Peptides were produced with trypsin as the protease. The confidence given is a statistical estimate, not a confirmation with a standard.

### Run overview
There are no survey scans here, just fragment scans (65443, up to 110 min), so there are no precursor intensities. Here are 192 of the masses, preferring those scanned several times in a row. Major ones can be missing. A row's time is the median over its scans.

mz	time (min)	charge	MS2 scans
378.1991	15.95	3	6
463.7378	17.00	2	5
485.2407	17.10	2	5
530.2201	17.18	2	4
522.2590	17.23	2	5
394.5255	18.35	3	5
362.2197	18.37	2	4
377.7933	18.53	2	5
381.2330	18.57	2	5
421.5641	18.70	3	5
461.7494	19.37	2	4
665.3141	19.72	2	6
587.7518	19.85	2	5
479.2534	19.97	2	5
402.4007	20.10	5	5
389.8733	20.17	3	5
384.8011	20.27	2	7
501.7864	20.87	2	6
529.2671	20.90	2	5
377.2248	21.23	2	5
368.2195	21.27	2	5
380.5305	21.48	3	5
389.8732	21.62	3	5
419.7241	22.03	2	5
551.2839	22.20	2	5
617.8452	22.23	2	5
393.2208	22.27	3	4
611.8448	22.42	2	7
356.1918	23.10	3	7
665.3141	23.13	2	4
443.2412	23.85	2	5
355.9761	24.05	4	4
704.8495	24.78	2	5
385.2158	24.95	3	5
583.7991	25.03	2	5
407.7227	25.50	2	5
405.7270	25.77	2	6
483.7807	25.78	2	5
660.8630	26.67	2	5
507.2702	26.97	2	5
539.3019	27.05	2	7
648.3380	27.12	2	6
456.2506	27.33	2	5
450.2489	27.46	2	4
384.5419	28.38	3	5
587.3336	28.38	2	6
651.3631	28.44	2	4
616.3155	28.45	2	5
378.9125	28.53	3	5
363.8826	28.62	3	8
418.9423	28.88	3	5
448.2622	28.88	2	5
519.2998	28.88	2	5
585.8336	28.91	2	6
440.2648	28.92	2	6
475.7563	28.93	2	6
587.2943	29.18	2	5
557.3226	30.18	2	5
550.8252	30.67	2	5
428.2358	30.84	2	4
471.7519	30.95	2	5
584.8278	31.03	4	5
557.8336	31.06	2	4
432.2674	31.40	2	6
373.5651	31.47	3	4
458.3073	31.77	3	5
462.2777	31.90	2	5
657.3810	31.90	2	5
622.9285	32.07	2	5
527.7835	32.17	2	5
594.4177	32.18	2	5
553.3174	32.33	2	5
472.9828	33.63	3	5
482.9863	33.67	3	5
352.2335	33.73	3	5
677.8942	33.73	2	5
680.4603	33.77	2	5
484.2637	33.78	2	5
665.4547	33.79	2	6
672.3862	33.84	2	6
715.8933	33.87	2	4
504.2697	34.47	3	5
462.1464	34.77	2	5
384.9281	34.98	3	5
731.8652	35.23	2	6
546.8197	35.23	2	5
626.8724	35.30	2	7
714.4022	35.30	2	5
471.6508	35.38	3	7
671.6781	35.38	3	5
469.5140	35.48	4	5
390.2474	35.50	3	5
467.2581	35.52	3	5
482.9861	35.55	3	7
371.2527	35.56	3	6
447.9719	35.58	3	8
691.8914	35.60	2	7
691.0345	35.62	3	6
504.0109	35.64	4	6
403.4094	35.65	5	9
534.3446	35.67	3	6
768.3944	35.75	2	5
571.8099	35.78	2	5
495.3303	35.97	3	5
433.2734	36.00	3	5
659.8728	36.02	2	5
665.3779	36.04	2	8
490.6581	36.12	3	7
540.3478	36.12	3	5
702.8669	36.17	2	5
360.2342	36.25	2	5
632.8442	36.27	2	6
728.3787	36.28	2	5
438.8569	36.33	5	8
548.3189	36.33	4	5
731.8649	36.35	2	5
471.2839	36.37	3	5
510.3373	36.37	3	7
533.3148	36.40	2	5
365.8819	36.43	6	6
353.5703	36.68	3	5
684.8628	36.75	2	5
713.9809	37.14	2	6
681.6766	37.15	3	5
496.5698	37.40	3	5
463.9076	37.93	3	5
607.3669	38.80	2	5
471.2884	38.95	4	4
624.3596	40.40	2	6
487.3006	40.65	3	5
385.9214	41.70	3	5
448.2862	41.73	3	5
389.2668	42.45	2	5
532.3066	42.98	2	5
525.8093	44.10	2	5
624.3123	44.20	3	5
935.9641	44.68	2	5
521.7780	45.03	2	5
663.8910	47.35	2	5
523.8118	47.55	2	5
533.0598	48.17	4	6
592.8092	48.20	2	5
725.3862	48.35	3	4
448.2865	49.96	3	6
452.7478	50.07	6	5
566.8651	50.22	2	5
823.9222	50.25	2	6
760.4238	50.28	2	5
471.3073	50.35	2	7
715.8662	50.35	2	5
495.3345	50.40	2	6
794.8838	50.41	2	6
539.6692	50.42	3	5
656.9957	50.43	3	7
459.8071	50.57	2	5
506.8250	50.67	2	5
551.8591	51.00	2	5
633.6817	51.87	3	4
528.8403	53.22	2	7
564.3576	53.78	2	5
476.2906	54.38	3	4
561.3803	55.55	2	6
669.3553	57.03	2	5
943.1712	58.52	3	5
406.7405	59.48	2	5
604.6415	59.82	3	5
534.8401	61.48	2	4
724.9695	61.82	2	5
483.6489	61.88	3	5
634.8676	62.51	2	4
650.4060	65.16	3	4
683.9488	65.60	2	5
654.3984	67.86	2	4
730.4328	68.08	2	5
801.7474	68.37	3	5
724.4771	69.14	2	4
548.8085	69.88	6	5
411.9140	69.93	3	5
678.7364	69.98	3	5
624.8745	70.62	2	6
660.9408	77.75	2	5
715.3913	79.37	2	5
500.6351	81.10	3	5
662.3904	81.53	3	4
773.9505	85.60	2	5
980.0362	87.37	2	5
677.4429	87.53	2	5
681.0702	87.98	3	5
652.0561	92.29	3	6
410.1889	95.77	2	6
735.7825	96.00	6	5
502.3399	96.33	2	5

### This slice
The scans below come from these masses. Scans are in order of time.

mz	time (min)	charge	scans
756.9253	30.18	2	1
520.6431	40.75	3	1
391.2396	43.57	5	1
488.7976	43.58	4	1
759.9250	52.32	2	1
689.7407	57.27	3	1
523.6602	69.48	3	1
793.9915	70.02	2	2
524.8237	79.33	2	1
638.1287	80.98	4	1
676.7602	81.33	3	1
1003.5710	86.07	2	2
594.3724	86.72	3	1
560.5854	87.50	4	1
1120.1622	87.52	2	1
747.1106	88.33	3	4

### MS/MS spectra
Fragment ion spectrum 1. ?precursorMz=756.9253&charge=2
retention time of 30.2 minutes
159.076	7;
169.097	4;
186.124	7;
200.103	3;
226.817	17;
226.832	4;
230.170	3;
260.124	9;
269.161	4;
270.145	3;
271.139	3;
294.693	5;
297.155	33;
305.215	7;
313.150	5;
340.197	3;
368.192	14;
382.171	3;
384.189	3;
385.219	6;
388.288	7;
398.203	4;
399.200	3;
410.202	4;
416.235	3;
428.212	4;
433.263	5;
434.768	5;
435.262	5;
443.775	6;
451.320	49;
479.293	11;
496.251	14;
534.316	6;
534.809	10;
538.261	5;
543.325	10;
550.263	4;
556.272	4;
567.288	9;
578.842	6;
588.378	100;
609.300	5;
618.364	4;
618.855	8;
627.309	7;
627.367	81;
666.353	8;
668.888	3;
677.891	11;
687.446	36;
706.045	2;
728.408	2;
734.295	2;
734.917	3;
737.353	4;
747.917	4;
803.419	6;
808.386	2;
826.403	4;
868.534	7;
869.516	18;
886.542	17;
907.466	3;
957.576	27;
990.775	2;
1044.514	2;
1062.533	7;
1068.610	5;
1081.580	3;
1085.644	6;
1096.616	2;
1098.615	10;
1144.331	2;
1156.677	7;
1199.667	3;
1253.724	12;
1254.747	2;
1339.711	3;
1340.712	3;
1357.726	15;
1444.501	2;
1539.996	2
Proposed sequence: SATPAQAQAVHK(tmtpro) (confidence 0.99)
Identified fragments: 451.320 y1 | 588.378 y2 | 687.446 y3 | 886.542 y5 | 957.576 y6 | 479.293 y6²⁺ | 1085.644 y7 | 543.325 y7²⁺ | 1156.677 y8 | 578.842 y8²⁺ | 1253.724 y9 | 627.367 y9²⁺ | 677.891 y10²⁺ | 159.076 b2 | 260.124 b3 | 428.212 b5 | 556.272 b6 | 627.309 b7 | 826.403 b9 | 1062.533 b11 | 869.516 y5-NH3 | 1068.610 y7-NH3 | 534.809 y7-NH3²⁺ | 618.855 y9-NH3²⁺ | 668.888 y10-H2O²⁺ | 410.202 b5-H2O | 538.261 b6-H2O | 609.300 b7-H2O | 737.353 b8-H2O | 808.386 b9-H2O | 907.466 b10-H2O | 1044.514 b11-H2O | 747.917 precursor-H2O²⁺ | 169.097 int PA | 200.103 int AQ | 270.145 int ATP | 271.139 int AQA | 297.155 int PAQ | 368.192 int PAQA | 398.203 int TPAQ | 399.200 int AQAQ | 496.251 int PAQAQ | 567.288 int PAQAQA | 305.215 intact tag

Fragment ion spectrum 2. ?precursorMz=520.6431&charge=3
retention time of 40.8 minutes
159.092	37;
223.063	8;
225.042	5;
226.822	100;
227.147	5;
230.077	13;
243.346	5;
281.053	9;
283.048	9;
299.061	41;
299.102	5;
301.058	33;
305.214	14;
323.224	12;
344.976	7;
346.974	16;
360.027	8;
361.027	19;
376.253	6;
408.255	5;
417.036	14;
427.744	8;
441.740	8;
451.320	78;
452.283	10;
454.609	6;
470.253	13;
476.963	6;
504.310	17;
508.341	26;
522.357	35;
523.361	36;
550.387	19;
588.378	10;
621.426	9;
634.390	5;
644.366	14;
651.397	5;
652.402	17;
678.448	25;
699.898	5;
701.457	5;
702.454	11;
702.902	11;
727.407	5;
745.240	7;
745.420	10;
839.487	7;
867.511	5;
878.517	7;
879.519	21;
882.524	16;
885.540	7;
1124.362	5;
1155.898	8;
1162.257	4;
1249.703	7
Proposed sequence: (tmtpro)-AQAS(-h2o)THGIGK(tmtpro) (confidence 0.55); else (tmtpro)-AQAST(-h2o)HGIGK(tmtpro) (confidence 0.35)
Identified fragments for the first candidate: 451.320 y1 | 508.341 y2 | 621.426 y3 | 678.448 y4 | 408.255 y5²⁺ | 376.253 b1 | 504.310 b2 | 644.366 b4 | 745.420 b5 | 441.740 b6²⁺ | 470.253 b7²⁺ | 727.407 b5-H2O | 305.214 intact tag

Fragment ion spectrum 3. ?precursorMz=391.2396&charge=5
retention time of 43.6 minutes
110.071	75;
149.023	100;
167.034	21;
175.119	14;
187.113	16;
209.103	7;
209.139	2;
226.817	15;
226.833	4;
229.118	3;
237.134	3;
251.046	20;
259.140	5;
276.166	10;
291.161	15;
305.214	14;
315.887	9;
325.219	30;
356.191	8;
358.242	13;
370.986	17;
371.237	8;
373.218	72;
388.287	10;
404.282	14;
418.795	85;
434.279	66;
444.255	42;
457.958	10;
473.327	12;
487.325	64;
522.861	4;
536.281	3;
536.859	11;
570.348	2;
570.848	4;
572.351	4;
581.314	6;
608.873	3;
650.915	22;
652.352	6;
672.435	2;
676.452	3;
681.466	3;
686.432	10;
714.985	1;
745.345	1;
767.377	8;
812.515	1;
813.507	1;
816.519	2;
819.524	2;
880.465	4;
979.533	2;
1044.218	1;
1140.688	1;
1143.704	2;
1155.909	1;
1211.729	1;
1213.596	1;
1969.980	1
Proposed sequence: (tmtpro)-VK(tmtpro)HVLDAHAPTR (confidence 0.99)
Identified fragments: 175.119 y1 | 276.166 y2 | 373.218 y3 | 187.113 y3²⁺ | 444.255 y4 | 581.314 y5 | 291.161 y5²⁺ | 652.352 y6 | 767.377 y7 | 880.465 y8 | 979.533 y9 | 404.282 b1 | 418.795 b2²⁺ | 487.325 b3²⁺ | 325.219 b3³⁺ | 536.859 b4²⁺ | 358.242 b4³⁺ | 650.915 b6²⁺ | 434.279 b6³⁺ | 686.432 b7²⁺ | 457.958 b7³⁺ | 259.140 y2-NH3 | 356.191 y3-NH3 | 209.103 int AH | 209.139 int HV-CO | 229.118 int LD | 237.134 int HV | 110.071 imm(H) | 305.214 intact tag

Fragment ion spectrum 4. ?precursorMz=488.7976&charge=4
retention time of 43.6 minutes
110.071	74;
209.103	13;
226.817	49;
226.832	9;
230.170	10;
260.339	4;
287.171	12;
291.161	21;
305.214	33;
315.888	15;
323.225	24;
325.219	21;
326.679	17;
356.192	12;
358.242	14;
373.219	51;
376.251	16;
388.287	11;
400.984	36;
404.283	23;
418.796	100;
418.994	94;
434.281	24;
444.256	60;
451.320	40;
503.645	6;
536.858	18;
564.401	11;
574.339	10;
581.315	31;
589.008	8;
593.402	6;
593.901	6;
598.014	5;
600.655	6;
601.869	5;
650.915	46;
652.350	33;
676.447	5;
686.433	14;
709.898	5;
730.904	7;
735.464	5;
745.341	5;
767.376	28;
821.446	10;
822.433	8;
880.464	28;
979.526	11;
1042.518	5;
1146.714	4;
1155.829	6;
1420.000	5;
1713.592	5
The same neutral mass as scan 3, at another charge and at about the same time. The peaks in common include that scan's y3, y4, y5, y5²⁺, y6, y7, y8 and y9.
Proposed sequence: (tmtpro)-VK(tmtpro)HVLDAHAPTR (confidence 0.99)
Identified fragments: 373.219 y3 | 444.256 y4 | 581.315 y5 | 291.161 y5²⁺ | 652.350 y6 | 326.679 y6²⁺ | 767.376 y7 | 880.464 y8 | 979.526 y9 | 404.283 b1 | 418.796 b2²⁺ | 325.219 b3³⁺ | 536.858 b4²⁺ | 358.242 b4³⁺ | 593.402 b5²⁺ | 650.915 b6²⁺ | 434.281 b6³⁺ | 686.433 b7²⁺ | 503.645 b8³⁺ | 356.192 y3-NH3 | 209.103 int AH | 110.071 imm(H) | 305.214 intact tag | 593.901 b5²⁺ M+1

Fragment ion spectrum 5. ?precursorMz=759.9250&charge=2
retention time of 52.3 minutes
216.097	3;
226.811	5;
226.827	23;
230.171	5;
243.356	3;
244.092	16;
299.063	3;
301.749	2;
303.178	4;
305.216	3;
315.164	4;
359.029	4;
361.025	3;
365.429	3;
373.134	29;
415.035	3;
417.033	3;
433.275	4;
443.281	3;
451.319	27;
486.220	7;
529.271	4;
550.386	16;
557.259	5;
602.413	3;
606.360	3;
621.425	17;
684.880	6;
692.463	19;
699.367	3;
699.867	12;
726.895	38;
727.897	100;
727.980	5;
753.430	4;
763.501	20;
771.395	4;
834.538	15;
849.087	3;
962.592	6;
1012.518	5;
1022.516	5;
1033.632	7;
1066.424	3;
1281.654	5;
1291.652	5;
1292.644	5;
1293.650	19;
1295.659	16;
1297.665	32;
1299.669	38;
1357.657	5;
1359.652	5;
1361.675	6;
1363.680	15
Proposed sequence: NEEIAQAAAAVK(tmtpro) (confidence 0.99)
Identified fragments: 451.319 y1 | 550.386 y2 | 621.425 y3 | 692.463 y4 | 763.501 y5 | 834.538 y6 | 962.592 y7 | 1033.632 y8 | 244.092 b2 | 373.134 b3 | 486.220 b4 | 557.259 b5 | 216.097 a2 | 305.216 intact tag

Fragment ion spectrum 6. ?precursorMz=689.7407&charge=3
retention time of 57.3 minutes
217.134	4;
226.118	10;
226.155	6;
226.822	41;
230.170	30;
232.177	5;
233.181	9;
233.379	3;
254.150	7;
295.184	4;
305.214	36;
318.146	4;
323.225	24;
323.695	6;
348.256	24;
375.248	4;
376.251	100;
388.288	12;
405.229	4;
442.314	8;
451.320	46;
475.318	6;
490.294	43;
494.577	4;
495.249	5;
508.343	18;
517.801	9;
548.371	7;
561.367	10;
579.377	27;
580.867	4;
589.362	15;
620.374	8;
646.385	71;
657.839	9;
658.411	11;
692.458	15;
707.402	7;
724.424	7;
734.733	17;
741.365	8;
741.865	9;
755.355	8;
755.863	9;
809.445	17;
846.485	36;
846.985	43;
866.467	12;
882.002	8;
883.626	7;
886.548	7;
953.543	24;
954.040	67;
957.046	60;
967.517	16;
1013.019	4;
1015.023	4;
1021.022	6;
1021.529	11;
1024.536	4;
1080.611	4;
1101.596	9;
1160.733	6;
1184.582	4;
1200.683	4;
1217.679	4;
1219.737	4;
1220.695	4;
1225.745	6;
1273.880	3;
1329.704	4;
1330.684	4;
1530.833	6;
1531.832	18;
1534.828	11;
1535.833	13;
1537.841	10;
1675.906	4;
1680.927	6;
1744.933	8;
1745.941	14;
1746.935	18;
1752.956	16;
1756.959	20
Proposed sequence: (tmtpro)-APFSAENYK(tmtpro)K(tmtpro) (confidence 0.99)
Identified fragments: 451.320 y1 | 883.626 y2 | 442.314 y2²⁺ | 1160.733 y4 | 580.867 y4²⁺ | 724.424 y7²⁺ | 846.485 y9²⁺ | 376.251 b1 | 620.374 b3 | 707.402 b4 | 1021.529 b7 | 1184.582 b8 | 348.256 a1 | 305.214 intact tag | 846.985 y9²⁺ M+1

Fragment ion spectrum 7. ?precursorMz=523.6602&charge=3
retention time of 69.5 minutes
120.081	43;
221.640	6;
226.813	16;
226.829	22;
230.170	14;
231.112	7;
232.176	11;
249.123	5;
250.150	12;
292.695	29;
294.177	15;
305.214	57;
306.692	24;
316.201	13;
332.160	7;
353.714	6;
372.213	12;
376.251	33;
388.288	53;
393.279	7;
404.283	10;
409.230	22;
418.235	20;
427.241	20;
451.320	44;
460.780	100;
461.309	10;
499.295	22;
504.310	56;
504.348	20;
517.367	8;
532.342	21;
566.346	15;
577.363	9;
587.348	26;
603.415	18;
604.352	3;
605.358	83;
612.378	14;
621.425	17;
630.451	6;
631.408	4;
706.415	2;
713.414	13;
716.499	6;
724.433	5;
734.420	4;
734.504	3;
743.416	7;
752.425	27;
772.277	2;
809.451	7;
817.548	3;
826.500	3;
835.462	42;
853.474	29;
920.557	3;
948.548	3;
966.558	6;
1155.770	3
Proposed sequence: not identified

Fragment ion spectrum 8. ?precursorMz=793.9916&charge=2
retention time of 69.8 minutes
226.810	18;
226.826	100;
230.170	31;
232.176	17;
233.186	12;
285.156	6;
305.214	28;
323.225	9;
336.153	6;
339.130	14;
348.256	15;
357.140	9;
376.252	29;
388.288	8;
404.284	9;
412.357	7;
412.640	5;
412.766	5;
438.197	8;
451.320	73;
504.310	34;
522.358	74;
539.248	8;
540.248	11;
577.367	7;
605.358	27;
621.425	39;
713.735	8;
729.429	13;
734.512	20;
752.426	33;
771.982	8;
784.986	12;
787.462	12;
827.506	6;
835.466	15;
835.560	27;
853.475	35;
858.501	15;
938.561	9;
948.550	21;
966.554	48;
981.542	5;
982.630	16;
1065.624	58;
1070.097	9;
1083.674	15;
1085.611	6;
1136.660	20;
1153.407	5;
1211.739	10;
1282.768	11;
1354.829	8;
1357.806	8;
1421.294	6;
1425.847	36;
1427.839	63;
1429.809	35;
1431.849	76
Proposed sequence: (tmtpro)-AQTFTLVAK(tmtpro) (confidence 0.99)
Identified fragments: 451.320 y1 | 522.358 y2 | 621.425 y3 | 734.512 y4 | 835.560 y5 | 982.630 y6 | 1083.674 y7 | 1211.739 y8 | 376.252 b1 | 504.310 b2 | 605.358 b3 | 752.426 b4 | 853.475 b5 | 966.554 b6 | 1065.624 b7 | 1136.660 b8 | 835.466 b5-H2O | 948.550 b6-H2O | 348.256 a1 | 577.367 a3 | 938.561 a6 | 784.986 precursor-H2O²⁺ | 305.214 intact tag

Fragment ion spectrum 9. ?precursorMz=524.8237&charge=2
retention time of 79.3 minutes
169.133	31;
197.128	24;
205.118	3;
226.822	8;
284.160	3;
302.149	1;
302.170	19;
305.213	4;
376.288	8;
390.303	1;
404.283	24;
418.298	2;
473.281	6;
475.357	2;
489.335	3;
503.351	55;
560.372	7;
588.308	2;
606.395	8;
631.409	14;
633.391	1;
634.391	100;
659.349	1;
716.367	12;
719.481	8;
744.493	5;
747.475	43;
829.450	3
Proposed sequence: (tmtpro)-VVMIPVS (confidence 0.70)
Identified fragments: 205.118 y2 | 302.170 y3 | 404.283 b1 | 503.351 b2 | 634.391 b3 | 747.475 b4 | 284.160 y3-H2O | 376.288 a1 | 475.357 a2 | 606.395 a3 | 719.481 a4 | 169.133 int PV-CO | 197.128 int PV | 305.213 intact tag
Likely co-fragmented peptide: (tmtpro)-LAAALIGADGQIR/3 at m/z 524.98, with 473.281 y4 | 489.335 b2 | 560.372 b3 | 588.308 y5 | 631.409 b4 | 659.349 y6 | 716.367 y7 | 744.493 b5 | 829.450 y8

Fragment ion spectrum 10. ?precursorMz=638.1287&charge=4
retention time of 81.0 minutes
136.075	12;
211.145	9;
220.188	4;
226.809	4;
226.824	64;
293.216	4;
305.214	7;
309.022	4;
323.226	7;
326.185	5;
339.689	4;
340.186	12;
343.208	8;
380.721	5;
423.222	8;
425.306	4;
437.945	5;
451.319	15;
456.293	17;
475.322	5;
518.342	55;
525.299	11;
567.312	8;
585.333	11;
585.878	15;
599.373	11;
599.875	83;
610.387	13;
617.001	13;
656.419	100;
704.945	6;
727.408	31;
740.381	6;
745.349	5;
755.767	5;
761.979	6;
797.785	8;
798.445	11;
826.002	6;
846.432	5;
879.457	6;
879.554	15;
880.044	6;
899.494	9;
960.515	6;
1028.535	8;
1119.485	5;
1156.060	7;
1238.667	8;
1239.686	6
Proposed sequence: (tmtpro)-K(tmtpro)LGQYLPLETAAAEIPAR (confidence 0.99)
Identified fragments: 343.208 y3 | 456.293 y4 | 585.333 y5 | 727.408 y7 | 798.445 y8 | 899.494 y9 | 1028.535 y10 | 1238.667 y12 | 518.342 b4²⁺ | 599.875 b5²⁺ | 656.419 b6²⁺ | 704.945 b7²⁺ | 826.002 b9²⁺ | 326.185 y3-NH3 | 211.145 int LP | 340.186 int PLE | 136.075 imm(Y) | 305.214 intact tag

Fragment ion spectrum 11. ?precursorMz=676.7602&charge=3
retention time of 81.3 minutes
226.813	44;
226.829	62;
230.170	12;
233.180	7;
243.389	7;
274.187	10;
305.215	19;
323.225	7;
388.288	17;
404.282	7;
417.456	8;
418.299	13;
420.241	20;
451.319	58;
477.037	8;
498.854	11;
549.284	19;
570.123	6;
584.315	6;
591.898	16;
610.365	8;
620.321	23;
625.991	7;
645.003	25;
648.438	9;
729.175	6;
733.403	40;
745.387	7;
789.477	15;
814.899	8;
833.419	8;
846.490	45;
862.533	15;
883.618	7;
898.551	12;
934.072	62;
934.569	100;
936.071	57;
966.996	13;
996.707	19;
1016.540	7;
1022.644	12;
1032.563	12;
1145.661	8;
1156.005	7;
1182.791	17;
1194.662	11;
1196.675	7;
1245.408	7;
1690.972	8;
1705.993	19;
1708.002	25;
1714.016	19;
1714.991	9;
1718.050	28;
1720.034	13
Proposed sequence: (tmtpro)-DEALLWLK(tmtpro)K(tmtpro) (confidence 0.99)
Identified fragments: 451.319 y1 | 883.618 y2 | 996.707 y3 | 498.854 y3²⁺ | 1182.791 y4 | 591.898 y4²⁺ | 648.438 y5²⁺ | 420.241 b1 | 549.284 b2 | 620.321 b3 | 733.403 b4 | 846.490 b5 | 1032.563 b6 | 1145.661 b7 | 789.477 b8²⁺ | 305.215 intact tag

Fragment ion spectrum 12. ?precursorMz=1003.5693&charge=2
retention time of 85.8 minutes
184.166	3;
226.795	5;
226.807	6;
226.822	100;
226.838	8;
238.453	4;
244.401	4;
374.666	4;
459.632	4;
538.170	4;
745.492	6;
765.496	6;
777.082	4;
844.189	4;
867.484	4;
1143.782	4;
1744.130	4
Proposed sequence: unassigned

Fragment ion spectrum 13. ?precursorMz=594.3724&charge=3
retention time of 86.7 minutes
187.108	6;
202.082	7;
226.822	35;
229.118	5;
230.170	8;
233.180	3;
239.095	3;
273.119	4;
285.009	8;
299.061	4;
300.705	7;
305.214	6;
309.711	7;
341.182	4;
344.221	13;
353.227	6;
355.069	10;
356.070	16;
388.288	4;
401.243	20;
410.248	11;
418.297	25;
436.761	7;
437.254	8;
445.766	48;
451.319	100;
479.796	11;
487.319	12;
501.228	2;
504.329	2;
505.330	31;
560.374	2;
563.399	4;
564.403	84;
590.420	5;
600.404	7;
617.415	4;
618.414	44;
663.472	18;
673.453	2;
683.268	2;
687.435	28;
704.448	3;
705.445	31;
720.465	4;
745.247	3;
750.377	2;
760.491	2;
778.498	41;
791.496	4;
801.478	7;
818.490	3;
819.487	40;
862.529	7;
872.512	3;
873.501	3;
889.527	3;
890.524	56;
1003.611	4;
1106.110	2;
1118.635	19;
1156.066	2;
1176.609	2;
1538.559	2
Proposed sequence: (tmtpro)-ISLSNAIDVLK(tmtpro) (confidence 0.99)
Identified fragments: 451.319 y1 | 564.403 y2 | 663.472 y3 | 778.498 y4 | 418.297 b1 | 505.330 b2 | 618.414 b3 | 705.445 b4 | 819.487 b5 | 890.524 b6 | 1003.611 b7 | 1118.635 b8 | 760.491 y4-H2O | 487.319 b2-H2O | 600.404 b3-H2O | 687.435 b4-H2O | 801.478 b5-H2O | 872.512 b6-H2O | 873.501 b6-NH3 | 590.420 a3 | 791.496 a5 | 862.529 a6 | 202.082 int SN | 229.118 int ID | 273.119 int SNA | 305.214 intact tag

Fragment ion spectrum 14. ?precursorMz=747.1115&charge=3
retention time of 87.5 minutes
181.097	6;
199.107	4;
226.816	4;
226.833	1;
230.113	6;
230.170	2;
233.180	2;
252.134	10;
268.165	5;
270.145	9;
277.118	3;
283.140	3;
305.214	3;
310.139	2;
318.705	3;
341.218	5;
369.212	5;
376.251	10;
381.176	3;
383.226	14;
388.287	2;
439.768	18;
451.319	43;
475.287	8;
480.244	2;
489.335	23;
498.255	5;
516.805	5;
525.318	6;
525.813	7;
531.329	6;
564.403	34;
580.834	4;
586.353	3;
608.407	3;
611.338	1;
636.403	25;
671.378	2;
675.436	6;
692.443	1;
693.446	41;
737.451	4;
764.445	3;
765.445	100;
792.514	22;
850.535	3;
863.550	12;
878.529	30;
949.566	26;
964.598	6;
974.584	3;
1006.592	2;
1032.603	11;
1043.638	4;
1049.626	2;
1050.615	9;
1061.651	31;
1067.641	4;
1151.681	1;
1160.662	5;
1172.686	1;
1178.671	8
Proposed sequence: (tmtpro)-ALFELATQPTAVELK(tmtpro) (confidence 0.99)
Identified fragments: 451.319 y1 | 564.403 y2 | 693.446 y3 | 792.514 y4 | 863.550 y5 | 964.598 y6 | 1061.651 y7 | 531.329 y7²⁺ | 376.251 b1 | 489.335 b2 | 636.403 b3 | 765.445 b4 | 878.529 b5 | 949.566 b6 | 1050.615 b7 | 1178.671 b8 | 675.436 y3-H2O | 1043.638 y7-H2O | 1172.686 y8-NH3 | 586.353 y8-H2O²⁺ | 1032.603 b7-H2O | 1160.662 b8-H2O | 608.407 a3 | 737.451 a4 | 850.535 a5 | 181.097 int PT-H2O | 199.107 int PT | 230.113 int TQ | 252.134 int PTA-H2O | 270.145 int PTA | 277.118 int FE | 369.212 int PTAV | 498.255 int PTAVE | 611.338 int PTAVEL | 305.214 intact tag

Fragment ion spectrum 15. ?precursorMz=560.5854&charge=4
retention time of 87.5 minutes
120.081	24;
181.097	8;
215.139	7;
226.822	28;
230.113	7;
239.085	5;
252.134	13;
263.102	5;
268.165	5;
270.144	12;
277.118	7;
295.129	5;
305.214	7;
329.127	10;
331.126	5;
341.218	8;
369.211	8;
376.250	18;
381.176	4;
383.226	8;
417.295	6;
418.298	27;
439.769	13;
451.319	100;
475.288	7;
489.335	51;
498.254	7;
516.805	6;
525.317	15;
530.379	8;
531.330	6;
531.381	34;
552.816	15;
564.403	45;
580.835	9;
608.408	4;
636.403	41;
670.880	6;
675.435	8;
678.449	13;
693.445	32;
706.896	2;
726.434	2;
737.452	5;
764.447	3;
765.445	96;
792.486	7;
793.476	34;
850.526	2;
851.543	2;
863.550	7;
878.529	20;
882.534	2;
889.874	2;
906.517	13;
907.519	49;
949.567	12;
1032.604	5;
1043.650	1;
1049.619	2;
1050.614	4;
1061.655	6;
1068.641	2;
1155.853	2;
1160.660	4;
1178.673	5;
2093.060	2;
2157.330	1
Same neutral mass as scan 14, at another charge and at about the same time. Recurring here: that scan's b7, b8, y1, y2, y3, y5, y7 and y7²⁺.
Proposed sequence: (tmtpro)-ALFELATQPTAVELK(tmtpro) (confidence 0.99)
Identified fragments: 451.319 y1 | 564.403 y2 | 693.445 y3 | 863.550 y5 | 1061.655 y7 | 531.330 y7²⁺ | 376.250 b1 | 489.335 b2 | 636.403 b3 | 765.445 b4 | 878.529 b5 | 949.567 b6 | 1050.614 b7 | 1178.673 b8 | 675.435 y3-H2O | 1032.604 b7-H2O | 1160.660 b8-H2O | 608.408 a3 | 737.452 a4 | 230.113 int TQ | 252.134 int PTA-H2O | 270.144 int PTA | 277.118 int FE | 369.211 int PTAV | 498.254 int PTAVE | 120.081 imm(F) | 305.214 intact tag

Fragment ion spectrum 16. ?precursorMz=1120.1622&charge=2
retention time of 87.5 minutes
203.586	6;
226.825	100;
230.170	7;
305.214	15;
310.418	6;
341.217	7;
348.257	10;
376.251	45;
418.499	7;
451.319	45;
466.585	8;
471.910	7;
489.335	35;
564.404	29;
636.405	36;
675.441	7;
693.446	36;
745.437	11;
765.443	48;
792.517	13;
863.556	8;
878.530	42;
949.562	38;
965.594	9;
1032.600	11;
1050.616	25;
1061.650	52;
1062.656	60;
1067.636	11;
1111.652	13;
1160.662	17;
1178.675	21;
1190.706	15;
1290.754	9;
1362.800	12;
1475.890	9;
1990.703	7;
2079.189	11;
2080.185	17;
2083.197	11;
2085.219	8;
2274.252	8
The same neutral mass as scan 15, in a different charge state and at about the same time. Recurring here: that scan's b6, b7, b8, y1, y2, y3, y5 and y7.
Proposed sequence: (tmtpro)-ALFELATQPTAVELK(tmtpro) (confidence 0.99)
Identified fragments: 451.319 y1 | 564.404 y2 | 693.446 y3 | 792.517 y4 | 863.556 y5 | 1061.650 y7 | 1290.754 y9 | 376.251 b1 | 489.335 b2 | 636.405 b3 | 765.443 b4 | 878.530 b5 | 949.562 b6 | 1050.616 b7 | 1178.675 b8 | 675.441 y3-H2O | 1032.600 b7-H2O | 1160.662 b8-H2O | 348.257 a1 | 1111.652 precursor-NH3²⁺ | 305.214 intact tag | 1062.656 y7 M+1

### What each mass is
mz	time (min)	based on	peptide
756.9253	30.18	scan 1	SATPAQAQAVHK(tmtpro)
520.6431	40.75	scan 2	(tmtpro)-AQAS(-h2o)THGIGK(tmtpro) (site uncertain)
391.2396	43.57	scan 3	(tmtpro)-VK(tmtpro)HVLDAHAPTR
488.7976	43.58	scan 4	(tmtpro)-VK(tmtpro)HVLDAHAPTR
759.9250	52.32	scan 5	NEEIAQAAAAVK(tmtpro)
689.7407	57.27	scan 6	(tmtpro)-APFSAENYK(tmtpro)K(tmtpro)
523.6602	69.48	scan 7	unknown
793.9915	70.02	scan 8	(tmtpro)-AQTFTLVAK(tmtpro)
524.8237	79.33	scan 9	(tmtpro)-VVMIPVS (uncertain)
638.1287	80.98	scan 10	(tmtpro)-K(tmtpro)LGQYLPLETAAAEIPAR
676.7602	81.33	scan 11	(tmtpro)-DEALLWLK(tmtpro)K(tmtpro)
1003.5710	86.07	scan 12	unknown
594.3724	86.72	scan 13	(tmtpro)-ISLSNAIDVLK(tmtpro)
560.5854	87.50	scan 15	(tmtpro)-ALFELATQPTAVELK(tmtpro)
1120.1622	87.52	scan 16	(tmtpro)-ALFELATQPTAVELK(tmtpro)
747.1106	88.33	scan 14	(tmtpro)-ALFELATQPTAVELK(tmtpro)